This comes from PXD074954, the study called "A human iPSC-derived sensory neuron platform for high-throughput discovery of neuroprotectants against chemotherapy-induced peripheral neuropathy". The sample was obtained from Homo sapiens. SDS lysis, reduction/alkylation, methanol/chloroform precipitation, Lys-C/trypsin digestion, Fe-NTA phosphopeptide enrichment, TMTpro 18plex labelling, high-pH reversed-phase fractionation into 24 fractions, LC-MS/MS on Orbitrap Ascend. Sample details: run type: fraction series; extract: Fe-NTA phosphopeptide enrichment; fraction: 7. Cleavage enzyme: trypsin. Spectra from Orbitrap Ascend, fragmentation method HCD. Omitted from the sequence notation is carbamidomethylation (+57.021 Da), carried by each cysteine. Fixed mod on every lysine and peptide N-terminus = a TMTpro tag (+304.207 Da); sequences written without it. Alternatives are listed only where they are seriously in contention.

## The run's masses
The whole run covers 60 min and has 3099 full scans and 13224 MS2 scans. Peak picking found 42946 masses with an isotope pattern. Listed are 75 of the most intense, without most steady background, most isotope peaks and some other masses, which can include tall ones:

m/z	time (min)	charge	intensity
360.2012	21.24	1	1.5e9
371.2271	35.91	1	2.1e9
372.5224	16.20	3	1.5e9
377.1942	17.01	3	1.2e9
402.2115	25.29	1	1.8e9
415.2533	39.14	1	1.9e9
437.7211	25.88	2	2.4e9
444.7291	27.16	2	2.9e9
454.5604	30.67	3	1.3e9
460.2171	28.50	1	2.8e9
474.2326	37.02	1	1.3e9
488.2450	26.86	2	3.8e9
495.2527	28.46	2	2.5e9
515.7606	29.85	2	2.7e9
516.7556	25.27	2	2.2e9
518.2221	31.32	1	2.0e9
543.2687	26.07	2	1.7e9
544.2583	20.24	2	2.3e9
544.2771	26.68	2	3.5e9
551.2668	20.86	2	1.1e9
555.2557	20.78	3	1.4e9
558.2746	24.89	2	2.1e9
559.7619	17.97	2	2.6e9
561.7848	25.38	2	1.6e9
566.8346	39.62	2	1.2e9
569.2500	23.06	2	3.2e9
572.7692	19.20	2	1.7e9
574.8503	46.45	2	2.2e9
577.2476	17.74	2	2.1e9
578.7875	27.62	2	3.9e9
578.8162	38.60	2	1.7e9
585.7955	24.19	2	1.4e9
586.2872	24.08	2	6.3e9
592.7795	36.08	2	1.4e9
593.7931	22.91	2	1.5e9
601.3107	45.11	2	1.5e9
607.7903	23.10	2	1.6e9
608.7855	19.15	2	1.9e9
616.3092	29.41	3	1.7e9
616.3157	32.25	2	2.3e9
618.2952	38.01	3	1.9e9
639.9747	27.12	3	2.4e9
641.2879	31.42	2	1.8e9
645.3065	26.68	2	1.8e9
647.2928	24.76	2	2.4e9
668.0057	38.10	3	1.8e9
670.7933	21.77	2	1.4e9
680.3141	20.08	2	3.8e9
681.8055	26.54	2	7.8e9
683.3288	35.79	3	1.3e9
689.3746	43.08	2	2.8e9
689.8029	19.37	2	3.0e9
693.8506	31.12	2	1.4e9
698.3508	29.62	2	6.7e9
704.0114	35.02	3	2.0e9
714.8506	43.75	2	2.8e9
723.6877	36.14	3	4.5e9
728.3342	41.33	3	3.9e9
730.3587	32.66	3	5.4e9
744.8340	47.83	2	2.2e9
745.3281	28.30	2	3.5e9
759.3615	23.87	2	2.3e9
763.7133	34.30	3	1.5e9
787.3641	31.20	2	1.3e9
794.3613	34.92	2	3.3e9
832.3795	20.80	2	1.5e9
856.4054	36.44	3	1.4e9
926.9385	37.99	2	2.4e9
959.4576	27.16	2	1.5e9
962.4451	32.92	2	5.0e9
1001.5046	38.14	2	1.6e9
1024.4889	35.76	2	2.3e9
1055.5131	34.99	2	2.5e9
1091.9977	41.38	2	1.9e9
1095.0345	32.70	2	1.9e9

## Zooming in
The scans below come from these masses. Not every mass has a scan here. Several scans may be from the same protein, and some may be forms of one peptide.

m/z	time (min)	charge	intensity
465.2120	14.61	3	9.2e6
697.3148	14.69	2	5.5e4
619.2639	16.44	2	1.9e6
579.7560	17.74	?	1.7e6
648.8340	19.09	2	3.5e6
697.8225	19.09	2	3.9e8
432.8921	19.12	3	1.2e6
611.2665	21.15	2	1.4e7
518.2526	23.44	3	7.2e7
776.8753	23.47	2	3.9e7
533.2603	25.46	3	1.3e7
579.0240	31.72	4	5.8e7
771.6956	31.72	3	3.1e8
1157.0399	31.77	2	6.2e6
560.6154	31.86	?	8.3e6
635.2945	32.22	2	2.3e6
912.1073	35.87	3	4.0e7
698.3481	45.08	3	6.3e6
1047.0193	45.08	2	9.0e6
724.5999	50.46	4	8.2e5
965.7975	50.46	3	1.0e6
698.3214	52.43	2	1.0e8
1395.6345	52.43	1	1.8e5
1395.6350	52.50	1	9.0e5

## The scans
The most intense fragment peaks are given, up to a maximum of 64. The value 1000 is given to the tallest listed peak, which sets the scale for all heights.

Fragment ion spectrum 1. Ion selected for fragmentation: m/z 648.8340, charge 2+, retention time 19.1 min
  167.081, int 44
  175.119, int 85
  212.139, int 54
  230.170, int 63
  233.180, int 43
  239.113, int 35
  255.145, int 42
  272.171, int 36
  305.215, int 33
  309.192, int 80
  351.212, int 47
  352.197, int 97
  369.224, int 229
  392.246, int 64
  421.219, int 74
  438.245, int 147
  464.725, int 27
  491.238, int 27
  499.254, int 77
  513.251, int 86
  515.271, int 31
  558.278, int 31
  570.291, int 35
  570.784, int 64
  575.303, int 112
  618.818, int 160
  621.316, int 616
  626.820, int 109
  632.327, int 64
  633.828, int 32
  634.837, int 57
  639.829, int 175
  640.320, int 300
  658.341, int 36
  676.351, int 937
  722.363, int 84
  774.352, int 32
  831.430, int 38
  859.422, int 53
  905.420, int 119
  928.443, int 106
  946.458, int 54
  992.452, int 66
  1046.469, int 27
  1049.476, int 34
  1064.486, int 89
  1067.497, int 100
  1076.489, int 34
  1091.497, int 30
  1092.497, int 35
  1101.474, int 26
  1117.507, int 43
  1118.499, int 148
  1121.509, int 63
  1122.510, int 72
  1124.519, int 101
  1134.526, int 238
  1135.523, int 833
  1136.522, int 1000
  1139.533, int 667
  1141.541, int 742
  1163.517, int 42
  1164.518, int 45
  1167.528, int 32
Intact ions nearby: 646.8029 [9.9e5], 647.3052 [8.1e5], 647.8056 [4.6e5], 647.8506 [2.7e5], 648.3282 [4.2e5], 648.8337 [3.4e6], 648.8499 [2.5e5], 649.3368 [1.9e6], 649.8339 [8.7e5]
Labelled peaks: y1 (175.12) | y2 (272.17) | y3 (369.22) | y4 (438.25) | y5 (575.30) | y6 (676.35) | y9 (905.42) | b1 (392.25) | b4 (621.32) | b5 (722.36) | b6 (859.42) | b7 (928.44) | b7^2 (464.73) | b8^2 (513.25) | y2-17 (255.15) | y3-18 (351.21) | y3-17 (352.20) | y4-17 (421.22) | y5-17 (558.28) | y6-18 (658.34) | y7-17 (774.35) | a6 (831.43) | prec-18^2 (639.83) | prec-17^2 (640.32) | intact tag (305.22)
Proposed sequence: SGGDTHS[Dehydrated]PPR
Assignment confidence: 90%

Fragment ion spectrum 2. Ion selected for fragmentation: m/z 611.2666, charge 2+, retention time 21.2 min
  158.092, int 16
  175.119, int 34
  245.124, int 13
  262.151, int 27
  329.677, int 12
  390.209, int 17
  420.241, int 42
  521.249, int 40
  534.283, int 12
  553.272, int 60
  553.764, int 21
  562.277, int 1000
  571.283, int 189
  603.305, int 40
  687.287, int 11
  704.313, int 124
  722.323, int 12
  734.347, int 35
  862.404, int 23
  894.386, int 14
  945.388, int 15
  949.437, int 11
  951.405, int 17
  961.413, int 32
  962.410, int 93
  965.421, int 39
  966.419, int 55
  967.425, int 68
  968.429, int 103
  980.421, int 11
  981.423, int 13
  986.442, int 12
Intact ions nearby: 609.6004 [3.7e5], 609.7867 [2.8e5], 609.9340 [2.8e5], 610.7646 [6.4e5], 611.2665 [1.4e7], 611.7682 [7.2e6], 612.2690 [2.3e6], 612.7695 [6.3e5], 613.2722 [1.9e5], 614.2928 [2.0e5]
Labelled peaks: y1 (175.12) | y2 (262.15) | y3 (390.21) | y4 (521.25) | b1 (420.24) | b2 (534.28) | y1-17 (158.09) | y2-17 (245.12) | y6-98 (704.31) | b3-98 (603.31) | b4-98 (734.35) | b5-98 (862.40) | b6-98 (949.44) | prec-98^2 (562.28)
Proposed sequence: DNS[Phospho]MQSR
Assignment confidence: 99%

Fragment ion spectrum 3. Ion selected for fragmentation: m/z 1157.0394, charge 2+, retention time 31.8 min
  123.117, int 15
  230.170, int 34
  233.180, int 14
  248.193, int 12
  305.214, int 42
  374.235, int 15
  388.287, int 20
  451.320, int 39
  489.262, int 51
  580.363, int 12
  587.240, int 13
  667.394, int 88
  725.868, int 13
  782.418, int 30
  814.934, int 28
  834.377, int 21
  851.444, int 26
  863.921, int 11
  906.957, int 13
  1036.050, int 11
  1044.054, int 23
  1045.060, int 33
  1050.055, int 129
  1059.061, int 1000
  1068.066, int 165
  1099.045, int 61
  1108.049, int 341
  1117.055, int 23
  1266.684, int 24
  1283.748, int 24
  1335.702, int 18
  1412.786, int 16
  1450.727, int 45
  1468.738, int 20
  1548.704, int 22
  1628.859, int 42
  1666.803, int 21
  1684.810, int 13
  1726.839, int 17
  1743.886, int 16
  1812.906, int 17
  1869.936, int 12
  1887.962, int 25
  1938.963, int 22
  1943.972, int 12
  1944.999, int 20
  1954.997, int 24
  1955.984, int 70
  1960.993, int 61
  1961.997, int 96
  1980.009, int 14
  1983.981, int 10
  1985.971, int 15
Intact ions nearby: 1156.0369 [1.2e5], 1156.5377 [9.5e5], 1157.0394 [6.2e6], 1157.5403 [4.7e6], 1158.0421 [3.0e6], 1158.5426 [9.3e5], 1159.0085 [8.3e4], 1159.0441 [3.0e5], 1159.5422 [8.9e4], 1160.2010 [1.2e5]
Labelled peaks: y1 (451.32) | y2 (580.36) | y3 (667.39) | y4 (782.42) | y9 (1726.84) | y9^2 (863.92) | b2 (587.24) | y5-98 (851.44) | y6-98 (1283.75) | y7-98 (1412.79) | y9-98 (1628.86) | y9-98^2 (814.93) | y10-98 (1743.89) | b2-98 (489.26) | b5-98 (834.38) | b6-98 (1266.68) | b8-98 (1548.70) | prec-98^2 (1108.05) | intact tag (305.21)
Proposed sequence: S[Phospho]DSEEKS[Phospho]DSEK
Assignment confidence: 99%

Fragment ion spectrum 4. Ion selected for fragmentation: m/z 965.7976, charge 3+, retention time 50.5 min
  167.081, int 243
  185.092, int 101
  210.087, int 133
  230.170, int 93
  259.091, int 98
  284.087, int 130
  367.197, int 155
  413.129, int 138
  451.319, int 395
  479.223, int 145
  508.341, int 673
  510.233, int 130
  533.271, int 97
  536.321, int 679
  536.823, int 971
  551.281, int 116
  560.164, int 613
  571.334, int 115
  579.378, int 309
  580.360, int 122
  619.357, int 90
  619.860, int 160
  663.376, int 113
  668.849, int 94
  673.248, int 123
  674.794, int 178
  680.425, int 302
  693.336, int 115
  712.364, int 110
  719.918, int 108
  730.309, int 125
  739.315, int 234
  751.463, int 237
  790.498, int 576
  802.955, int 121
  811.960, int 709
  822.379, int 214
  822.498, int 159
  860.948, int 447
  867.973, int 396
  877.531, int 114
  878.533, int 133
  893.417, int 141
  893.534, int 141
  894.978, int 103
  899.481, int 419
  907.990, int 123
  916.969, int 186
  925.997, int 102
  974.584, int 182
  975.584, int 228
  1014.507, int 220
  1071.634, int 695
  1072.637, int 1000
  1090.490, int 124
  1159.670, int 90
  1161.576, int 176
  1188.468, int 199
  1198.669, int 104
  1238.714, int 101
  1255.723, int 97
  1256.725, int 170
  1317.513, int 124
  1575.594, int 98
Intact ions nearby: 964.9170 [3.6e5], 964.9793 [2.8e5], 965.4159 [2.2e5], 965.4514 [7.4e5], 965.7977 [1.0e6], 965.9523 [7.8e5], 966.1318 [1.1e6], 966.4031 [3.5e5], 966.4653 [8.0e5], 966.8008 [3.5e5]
Labelled peaks: y1 (451.32) | y2 (508.34) | y3 (579.38) | y4 (680.43) | y5 (751.46) | y6 (822.50) | y7 (893.53) | b4 (693.34) | b5 (822.38) | b6 (893.42) | b9 (1188.47) | b10 (1317.51) | b12 (1575.59) | b9-98 (1090.49)
Proposed sequence: GDSEEAS[Phospho]GAEEEVGTVAAAATAGK
Assignment confidence: 99%

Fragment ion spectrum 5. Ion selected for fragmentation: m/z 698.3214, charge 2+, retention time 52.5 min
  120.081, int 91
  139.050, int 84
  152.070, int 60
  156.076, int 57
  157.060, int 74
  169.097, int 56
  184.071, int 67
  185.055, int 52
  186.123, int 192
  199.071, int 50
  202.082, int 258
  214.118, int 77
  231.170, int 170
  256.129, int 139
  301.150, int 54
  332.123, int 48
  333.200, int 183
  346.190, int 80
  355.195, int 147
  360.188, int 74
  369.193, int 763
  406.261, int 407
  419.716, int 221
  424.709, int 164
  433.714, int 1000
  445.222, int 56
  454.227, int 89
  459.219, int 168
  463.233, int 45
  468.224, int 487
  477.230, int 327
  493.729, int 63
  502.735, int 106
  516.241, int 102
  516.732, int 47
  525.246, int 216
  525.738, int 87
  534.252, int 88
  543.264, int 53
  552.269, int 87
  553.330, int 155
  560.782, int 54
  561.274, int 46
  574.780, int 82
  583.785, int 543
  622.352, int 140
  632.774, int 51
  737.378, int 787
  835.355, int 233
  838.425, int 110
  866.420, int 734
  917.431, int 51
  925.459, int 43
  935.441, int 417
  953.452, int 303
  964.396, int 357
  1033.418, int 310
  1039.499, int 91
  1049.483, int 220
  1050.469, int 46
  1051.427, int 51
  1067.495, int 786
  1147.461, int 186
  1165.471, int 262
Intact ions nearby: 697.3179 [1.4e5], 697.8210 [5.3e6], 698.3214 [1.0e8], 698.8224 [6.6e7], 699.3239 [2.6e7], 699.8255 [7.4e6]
Labelled peaks: y2 (231.17) | b1 (406.26) | b2 (553.33) | b4 (835.36) | b5 (964.40) | b6 (1051.43) | b7 (1165.47) | b3-98 (622.35) | b4-98 (737.38) | b5-98 (866.42) | b6-98 (953.45) | b6-18 (1033.42) | b7-98 (1067.50) | b7-18 (1147.46) | int. SNV (301.15) | imm F (120.08)
Proposed sequence: TFS[Phospho]DESNVL
Assignment confidence: 99%

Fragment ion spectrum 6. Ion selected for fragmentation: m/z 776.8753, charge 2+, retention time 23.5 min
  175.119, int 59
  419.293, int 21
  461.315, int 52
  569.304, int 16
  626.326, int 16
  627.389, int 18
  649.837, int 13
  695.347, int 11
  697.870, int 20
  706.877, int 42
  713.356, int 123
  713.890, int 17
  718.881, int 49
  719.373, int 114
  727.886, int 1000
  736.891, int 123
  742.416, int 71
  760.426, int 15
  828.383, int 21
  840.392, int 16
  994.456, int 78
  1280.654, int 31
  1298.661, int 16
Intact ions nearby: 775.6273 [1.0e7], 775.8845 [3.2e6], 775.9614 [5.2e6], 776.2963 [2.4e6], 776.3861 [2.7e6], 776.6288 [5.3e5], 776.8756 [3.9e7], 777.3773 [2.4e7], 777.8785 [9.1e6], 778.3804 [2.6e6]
Labelled peaks: y1 (175.12) | y5 (569.30) | y6 (626.33) | y7 (713.36) | y8 (828.38) | b1 (461.32) | b4 (840.39) | y7-18 (695.35) | y10-98 (994.46) | b3-98 (627.39) | b4-98 (742.42) | b10-98 (1280.65) | prec-98^2 (727.89)
Proposed sequence: RPS[Phospho]DSGPPAER
Assignment confidence: 99%

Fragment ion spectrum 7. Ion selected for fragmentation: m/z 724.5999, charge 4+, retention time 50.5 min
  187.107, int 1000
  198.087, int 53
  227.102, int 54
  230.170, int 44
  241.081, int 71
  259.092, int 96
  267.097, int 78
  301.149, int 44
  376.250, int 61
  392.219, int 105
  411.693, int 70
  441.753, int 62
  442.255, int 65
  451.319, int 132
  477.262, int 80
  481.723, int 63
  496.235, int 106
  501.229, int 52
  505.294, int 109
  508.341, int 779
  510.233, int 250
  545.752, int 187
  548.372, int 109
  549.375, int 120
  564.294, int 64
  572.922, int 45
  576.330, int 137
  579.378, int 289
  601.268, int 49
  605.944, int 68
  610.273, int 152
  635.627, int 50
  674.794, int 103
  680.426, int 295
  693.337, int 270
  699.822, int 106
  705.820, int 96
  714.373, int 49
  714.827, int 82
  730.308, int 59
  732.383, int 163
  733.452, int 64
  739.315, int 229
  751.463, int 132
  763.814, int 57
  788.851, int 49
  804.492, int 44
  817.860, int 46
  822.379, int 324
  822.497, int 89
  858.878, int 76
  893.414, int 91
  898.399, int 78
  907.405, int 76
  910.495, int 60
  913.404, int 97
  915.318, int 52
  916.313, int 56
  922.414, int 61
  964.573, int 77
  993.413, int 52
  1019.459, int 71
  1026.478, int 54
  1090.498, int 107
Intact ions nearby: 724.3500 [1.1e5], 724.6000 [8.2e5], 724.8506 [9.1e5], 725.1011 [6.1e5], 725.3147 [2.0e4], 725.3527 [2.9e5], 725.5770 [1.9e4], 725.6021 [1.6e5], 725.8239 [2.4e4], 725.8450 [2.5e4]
Same neutral mass as scan 4, in a different charge state and at about the same time. The peaks in common include that scan's b5, b6, y1, y2, y3, y4, y5 and y6.
Labelled peaks: y1 (451.32) | y2 (508.34) | y3 (579.38) | y4 (680.43) | y5 (751.46) | y6 (822.50) | y8 (964.57) | b2 (477.26) | b3 (564.29) | b4 (693.34) | b5 (822.38) | b6 (893.41) | y5-18 (733.45) | y6-18 (804.49) | b8-98 (1019.46) | b9-98 (1090.50) | int. ATAG (301.15)
Proposed sequence: GDSEEAS[Phospho]GAEEEVGTVAAAATAGK
Assignment confidence: 99%

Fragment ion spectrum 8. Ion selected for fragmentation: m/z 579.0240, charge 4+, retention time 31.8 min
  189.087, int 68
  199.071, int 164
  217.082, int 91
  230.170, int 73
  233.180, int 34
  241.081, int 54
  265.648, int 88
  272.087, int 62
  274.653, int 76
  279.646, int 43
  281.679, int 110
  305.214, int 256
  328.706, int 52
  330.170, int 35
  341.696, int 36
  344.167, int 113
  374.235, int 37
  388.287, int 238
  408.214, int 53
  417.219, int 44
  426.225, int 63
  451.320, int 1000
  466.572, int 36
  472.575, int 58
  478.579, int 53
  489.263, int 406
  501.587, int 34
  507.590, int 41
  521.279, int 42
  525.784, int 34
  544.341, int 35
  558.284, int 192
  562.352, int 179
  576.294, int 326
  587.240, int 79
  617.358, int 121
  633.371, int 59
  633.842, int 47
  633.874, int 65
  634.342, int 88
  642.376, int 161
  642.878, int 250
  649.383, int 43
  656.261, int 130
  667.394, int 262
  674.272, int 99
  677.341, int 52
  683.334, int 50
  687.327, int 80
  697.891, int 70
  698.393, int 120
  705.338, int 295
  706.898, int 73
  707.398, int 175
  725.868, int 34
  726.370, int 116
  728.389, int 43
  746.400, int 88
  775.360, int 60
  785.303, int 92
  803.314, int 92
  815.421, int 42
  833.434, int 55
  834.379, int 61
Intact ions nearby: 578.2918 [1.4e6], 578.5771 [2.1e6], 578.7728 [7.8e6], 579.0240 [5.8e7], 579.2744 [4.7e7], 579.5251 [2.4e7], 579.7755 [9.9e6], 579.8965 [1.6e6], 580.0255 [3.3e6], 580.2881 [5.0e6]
The same neutral mass as scan 3, at another charge and at about the same time. Recurring here: scan 3's b2, y1 and y3.
Labelled peaks: y1 (451.32) | y3 (667.39) | b2 (587.24) | b3 (674.27) | b4 (803.31) | y2-18 (562.35) | y2-18^2 (281.68) | y3-18 (649.38) | y5-98^2 (426.23) | y6-98^2 (642.38) | y7-98^2 (706.90) | b2-98 (489.26) | b3-18 (656.26) | b4-98 (705.34) | b4-18 (785.30) | b5-98 (834.38) | b6-98^2 (633.84) | int. SE-28 (189.09) | int. SE-18 (199.07) | int. SE (217.08) | intact tag (305.21) | y6-98^2 iso1 (642.88)
Proposed sequence: S[Phospho]DSEEKS[Phospho]DSEK
Assignment confidence: 95%

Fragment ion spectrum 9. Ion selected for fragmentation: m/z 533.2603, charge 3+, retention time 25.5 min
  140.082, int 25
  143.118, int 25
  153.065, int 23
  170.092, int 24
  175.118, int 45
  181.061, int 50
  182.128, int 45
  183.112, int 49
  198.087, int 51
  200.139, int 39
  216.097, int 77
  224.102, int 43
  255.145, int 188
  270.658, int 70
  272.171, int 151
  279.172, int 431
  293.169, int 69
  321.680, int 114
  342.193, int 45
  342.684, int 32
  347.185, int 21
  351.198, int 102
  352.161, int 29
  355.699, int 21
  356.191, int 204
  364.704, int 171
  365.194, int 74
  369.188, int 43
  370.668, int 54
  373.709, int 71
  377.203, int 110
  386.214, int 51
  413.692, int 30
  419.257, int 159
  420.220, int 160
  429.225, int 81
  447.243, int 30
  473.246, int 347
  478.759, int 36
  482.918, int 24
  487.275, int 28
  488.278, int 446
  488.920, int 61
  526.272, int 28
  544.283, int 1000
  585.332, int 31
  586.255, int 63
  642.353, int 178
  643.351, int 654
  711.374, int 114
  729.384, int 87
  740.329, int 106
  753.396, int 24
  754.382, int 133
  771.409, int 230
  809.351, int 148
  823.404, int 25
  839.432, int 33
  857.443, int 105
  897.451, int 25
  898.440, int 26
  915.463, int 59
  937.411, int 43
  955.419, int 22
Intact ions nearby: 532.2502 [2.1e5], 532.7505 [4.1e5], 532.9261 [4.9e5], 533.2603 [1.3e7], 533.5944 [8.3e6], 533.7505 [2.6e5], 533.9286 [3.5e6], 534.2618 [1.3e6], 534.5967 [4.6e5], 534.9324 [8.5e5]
Labelled peaks: y1 (175.12) | y2 (272.17) | y3 (386.21) | y4 (473.25) | y5 (544.28) | y6 (643.35) | y7 (771.41) | y9 (915.46) | b1 (419.26) | b2 (586.26) | b4 (740.33) | b6 (955.42) | y2-17 (255.15) | y3-17 (369.19) | y5-18 (526.27) | y7-18 (753.40) | y7-17 (754.38) | y7-18^2 (377.20) | y9-18 (897.45) | y9-17 (898.44) | b2-98 (488.28) | b3-98 (585.33) | b4-98 (642.35) | b5-98 (729.38) | b5-18 (809.35) | b6-98 (857.44) | b6-18 (937.41) | int. SQ-18 (198.09) | int. SQ (216.10)
Proposed sequence: NS[Phospho]PGSQVASNPR
Assignment confidence: 99%

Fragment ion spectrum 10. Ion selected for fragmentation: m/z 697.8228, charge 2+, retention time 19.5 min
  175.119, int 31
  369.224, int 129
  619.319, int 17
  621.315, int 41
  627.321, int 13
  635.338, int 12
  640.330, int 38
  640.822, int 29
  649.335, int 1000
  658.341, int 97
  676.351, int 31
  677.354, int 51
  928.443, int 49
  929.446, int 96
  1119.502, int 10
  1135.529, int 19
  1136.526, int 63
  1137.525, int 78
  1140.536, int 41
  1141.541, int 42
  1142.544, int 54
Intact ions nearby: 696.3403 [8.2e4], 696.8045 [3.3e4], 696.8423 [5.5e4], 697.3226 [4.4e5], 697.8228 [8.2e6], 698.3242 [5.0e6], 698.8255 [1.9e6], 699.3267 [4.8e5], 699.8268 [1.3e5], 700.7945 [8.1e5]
Relative to scan 1, this peptide measures about 97.98 Da heavier. Recurring here: scan 1's b4, y1 and y3.
Labelled peaks: y1 (175.12) | y3 (369.22) | b4 (621.32) | y6-98 (676.35) | b7-98 (928.44)
Proposed sequence: SGGDTHS[Phospho]PPR
Assignment confidence: 80%
Alternatives: SGGDT[Phospho]HSPPR, probability 10%
Same sequence; the site is what is uncertain.

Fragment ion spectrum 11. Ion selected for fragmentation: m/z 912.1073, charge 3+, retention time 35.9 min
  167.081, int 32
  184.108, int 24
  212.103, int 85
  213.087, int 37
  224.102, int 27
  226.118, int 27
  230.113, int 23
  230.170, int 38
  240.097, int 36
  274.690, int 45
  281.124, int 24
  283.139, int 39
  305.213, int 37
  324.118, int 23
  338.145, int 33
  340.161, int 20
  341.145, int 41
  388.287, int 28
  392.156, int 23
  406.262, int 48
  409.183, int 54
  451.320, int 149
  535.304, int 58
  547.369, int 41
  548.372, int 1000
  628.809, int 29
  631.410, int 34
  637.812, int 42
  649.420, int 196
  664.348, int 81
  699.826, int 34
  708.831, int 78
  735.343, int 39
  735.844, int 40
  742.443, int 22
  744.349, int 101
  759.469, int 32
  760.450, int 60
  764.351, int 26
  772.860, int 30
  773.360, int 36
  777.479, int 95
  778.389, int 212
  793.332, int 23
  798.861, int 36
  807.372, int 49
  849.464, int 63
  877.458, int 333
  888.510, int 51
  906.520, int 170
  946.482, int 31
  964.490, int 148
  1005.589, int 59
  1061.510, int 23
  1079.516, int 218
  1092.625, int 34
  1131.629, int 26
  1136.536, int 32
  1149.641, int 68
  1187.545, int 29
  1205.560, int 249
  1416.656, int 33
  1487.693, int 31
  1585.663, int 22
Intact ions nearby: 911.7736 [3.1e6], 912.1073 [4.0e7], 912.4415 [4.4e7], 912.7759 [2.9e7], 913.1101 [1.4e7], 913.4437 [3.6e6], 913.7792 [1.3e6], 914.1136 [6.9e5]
Labelled peaks: y1 (451.32) | y2 (548.37) | y2^2 (274.69) | y3 (649.42) | y4 (777.48) | y5 (906.52) | y6 (1005.59) | y7 (1092.63) | y8 (1149.64) | b1 (406.26) | b2 (535.30) | b3 (664.35) | b4 (778.39) | b5 (877.46) | b6 (964.49) | b7 (1079.52) | b8 (1136.54) | b12 (1585.66) | y3-18 (631.41) | y4-18 (759.47) | y4-17 (760.45) | y5-18 (888.51) | y8-18 (1131.63) | b6-18 (946.48) | b7-18 (1061.51) | b9-98 (1205.56) | b11-98 (1416.66) | b12-98 (1487.69) | a5 (849.46) | int. PN-28 (184.11) | int. PN (212.10) | int. QT (230.11) | int. PNA (283.14) | int. PNAG (340.16) | intact tag (305.21)
Proposed sequence: TEENVSDGS[Phospho]PNAGSVEQTPK
Assignment confidence: 99%

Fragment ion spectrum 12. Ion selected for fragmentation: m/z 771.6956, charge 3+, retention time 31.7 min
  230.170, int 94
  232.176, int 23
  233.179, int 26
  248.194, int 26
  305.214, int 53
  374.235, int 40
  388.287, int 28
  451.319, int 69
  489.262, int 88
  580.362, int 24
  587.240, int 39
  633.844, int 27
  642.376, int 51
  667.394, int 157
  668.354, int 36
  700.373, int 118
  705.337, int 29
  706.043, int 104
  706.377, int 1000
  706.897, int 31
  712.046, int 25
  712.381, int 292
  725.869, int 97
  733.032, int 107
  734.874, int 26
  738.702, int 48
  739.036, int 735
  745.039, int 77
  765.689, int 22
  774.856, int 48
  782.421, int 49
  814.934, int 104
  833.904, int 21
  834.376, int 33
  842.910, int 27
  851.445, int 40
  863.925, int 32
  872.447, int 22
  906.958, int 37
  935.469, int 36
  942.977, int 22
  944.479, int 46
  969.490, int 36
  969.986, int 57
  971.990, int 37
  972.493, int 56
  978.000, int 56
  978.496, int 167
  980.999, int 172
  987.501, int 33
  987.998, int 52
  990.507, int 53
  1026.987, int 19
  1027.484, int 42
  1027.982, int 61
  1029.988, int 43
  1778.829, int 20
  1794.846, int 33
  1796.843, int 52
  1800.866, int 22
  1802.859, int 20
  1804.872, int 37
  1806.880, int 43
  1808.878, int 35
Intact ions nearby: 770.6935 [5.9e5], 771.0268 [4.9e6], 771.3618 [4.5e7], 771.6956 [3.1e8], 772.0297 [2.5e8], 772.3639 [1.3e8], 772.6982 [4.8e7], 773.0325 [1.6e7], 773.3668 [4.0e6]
The same neutral mass as scan 3, at another charge and at about the same time. Recurring here: that scan's b2, y1, y2, y3, y4 and y9^2.
Labelled peaks: y1 (451.32) | y2 (580.36) | y3 (667.39) | y4 (782.42) | y9^2 (863.93) | b2 (587.24) | y5-98 (851.45) | y6-98^2 (642.38) | y7-98^2 (706.90) | y9-98^2 (814.93) | y10-98^2 (872.45) | b2-98 (489.26) | b4-98 (705.34) | b5-98 (834.38) | b6-98^2 (633.84) | b8-98^2 (774.86) | prec-98^3 (739.04) | prec-18^3 (765.69) | intact tag (305.21)
Proposed sequence: S[Phospho]DSEEKS[Phospho]DSEK
Assignment confidence: 99%

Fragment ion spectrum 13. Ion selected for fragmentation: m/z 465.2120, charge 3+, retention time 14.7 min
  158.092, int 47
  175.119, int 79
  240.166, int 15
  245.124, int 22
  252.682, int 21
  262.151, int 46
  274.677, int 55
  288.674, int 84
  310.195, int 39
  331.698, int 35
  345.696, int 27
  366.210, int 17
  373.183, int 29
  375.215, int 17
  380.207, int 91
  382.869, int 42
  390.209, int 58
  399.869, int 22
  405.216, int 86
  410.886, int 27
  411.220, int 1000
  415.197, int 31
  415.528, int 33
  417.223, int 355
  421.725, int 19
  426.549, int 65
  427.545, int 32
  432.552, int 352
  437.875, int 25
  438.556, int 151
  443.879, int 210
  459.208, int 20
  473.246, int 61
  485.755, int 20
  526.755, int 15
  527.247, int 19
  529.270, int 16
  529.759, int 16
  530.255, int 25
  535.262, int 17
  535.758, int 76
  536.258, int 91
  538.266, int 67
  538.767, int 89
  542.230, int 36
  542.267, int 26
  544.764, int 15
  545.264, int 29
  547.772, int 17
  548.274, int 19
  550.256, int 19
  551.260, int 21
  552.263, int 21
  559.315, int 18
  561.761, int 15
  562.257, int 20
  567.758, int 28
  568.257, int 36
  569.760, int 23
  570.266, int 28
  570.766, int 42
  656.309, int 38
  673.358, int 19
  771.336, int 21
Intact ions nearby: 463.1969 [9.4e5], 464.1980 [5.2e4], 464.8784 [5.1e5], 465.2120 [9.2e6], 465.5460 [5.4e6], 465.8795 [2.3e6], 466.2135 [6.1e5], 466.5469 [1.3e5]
Relative to scan 2, the neutral mass is about 172.10 Da heavier. Recurring here: scan 2's y1, y2 and y3.
Labelled peaks: y1 (175.12) | y2 (262.15) | y3 (390.21) | b2^2 (288.67) | b3^2 (345.70) | y1-17 (158.09) | y2-17 (245.12) | y3-17 (373.18) | y4-64 (473.25) | b2-17 (559.32) | b3-17 (673.36) | b4-98^2 (380.21) | prec-98^3 (432.55) | prec-64^3 (443.88) | prec-18^3 (459.21)
Proposed sequence: RDNS[Phospho]M[Oxidation]QSR
Assignment confidence: 99%

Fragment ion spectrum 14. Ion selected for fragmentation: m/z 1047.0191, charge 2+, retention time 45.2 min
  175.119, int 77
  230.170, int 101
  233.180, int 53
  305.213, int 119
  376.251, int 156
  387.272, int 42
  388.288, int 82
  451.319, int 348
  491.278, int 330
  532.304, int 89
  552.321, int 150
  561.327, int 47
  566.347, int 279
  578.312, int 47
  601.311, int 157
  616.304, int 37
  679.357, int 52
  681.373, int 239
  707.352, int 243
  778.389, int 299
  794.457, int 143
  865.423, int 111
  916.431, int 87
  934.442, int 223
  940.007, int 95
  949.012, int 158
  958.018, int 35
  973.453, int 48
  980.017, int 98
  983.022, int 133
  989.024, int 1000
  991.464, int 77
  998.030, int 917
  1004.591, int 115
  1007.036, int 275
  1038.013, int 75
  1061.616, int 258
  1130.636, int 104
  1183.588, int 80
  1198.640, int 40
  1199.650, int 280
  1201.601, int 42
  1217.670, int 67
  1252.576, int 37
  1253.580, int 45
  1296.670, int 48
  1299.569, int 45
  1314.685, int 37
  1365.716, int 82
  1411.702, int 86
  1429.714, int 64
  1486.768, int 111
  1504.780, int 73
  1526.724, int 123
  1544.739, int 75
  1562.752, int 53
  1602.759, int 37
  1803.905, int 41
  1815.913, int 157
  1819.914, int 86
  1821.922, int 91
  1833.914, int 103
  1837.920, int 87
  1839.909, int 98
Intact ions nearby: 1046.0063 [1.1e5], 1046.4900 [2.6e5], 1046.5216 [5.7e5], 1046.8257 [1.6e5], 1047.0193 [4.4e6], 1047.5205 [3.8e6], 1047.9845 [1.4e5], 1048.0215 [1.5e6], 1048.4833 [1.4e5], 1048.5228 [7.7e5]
Labelled peaks: y1 (451.32) | y2 (566.35) | y3 (681.37) | y4 (794.46) | y6 (1004.59) | y7 (1061.62) | y12 (1602.76) | b1 (376.25) | b2 (491.28) | b3 (578.31) | b4 (707.35) | b5 (778.39) | b6 (865.42) | b10 (1299.57) | y8-98 (1130.64) | y9-98 (1217.67) | y12-98 (1504.78) | b7-98 (934.44) | b8-98 (991.46) | b10-98 (1201.60) | b11-98 (1314.69) | b12-98 (1429.71) | b13-98 (1544.74) | a4 (679.36) | prec-98^2 (998.03) | prec-18^2 (1038.01) | intact tag (305.21)
Proposed sequence: ADSEASS[Phospho]GPLLDDK
Assignment confidence: 99%

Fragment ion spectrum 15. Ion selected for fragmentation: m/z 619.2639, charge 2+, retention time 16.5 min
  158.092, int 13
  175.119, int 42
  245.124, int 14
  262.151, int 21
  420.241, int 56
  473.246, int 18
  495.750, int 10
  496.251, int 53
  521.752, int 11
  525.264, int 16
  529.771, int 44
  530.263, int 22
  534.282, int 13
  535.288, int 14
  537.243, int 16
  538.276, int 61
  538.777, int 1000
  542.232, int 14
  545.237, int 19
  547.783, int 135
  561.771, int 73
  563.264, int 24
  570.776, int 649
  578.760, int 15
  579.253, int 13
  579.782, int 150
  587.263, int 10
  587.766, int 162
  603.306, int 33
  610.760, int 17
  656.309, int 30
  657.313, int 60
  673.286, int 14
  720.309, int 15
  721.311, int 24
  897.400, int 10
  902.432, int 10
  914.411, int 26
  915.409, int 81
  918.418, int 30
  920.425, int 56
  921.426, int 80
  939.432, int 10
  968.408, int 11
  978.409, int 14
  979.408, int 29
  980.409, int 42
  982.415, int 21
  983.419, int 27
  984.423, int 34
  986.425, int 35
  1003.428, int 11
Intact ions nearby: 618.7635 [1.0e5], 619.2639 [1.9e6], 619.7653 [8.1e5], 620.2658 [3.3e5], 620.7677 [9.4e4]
Compared with scan 2, the neutral mass is about 15.99 Da heavier. Shared peaks include that scan's b1, b2, y1 and y2. Shifted by that mass: that scan's y4 to 537.24.
Labelled peaks: y1 (175.12) | y2 (262.15) | y4 (537.24) | b1 (420.24) | b2 (534.28) | y1-17 (158.09) | y2-17 (245.12) | y4-64 (473.25) | y6-98 (720.31) | b3-98 (603.31) | a3 (673.29) | prec-64^2 (587.26)
Proposed sequence: DNS[Phospho]M[Oxidation]QSR
Assignment confidence: 90%

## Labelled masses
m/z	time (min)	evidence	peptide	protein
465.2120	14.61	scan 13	RDNS[Phospho]M[Oxidation]QSR	TDRD3
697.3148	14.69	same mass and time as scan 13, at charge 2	RDNS[Phospho]M[Oxidation]QSR	TDRD3
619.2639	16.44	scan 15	DNS[Phospho]M[Oxidation]QSR	TDRD3
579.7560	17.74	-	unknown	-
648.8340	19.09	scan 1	SGGDTHS[Dehydrated]PPR	SRGAP3
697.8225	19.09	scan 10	SGGDTHS[Phospho]PPR (site uncertain)	SRGAP3
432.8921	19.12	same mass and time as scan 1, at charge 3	SGGDTHS[Dehydrated]PPR	SRGAP3
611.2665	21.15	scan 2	DNS[Phospho]MQSR	TDRD3
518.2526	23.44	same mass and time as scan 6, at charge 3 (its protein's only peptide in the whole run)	RPS[Phospho]DSGPPAER	RTKN (rests on one peptide)
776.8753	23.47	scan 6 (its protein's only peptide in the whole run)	RPS[Phospho]DSGPPAER	RTKN (rests on one peptide)
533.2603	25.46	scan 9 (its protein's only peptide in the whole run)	NS[Phospho]PGSQVASNPR	XRN2 (rests on one peptide)
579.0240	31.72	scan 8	S[Phospho]DSEEKS[Phospho]DSEK	SEC62
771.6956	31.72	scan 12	S[Phospho]DSEEKS[Phospho]DSEK	SEC62
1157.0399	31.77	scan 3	S[Phospho]DSEEKS[Phospho]DSEK	SEC62
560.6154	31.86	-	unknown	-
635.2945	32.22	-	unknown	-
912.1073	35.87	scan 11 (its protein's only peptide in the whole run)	TEENVSDGS[Phospho]PNAGSVEQTPK	CDKN1B (rests on one peptide)
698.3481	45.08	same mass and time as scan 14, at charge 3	ADSEASS[Phospho]GPLLDDK	SRGAP3
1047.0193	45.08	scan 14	ADSEASS[Phospho]GPLLDDK	SRGAP3
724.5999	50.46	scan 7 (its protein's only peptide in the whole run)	GDSEEAS[Phospho]GAEEEVGTVAAAATAGK	SALL2 (rests on one peptide)
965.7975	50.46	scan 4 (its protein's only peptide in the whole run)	GDSEEAS[Phospho]GAEEEVGTVAAAATAGK	SALL2 (rests on one peptide)
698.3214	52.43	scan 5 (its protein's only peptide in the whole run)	TFS[Phospho]DESNVL	ATP11C (rests on one peptide)
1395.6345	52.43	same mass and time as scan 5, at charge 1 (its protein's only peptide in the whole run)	TFS[Phospho]DESNVL	ATP11C (rests on one peptide)
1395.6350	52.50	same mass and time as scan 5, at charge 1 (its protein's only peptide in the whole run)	TFS[Phospho]DESNVL	ATP11C (rests on one peptide)

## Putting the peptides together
- Scans 1, 10 and 14: 2 peptides of SLIT-ROBO Rho GTPase-activating protein 3 (SRGAP3, O43295). These scans cover residues 815-828 and 868-877 of its 1099 residues.
- Scans 2, 13 and 15: 2 peptides of Tudor domain-containing protein 3 (TDRD3, Q9H7E2). These scans cover residues 406-413 of its 651 residues.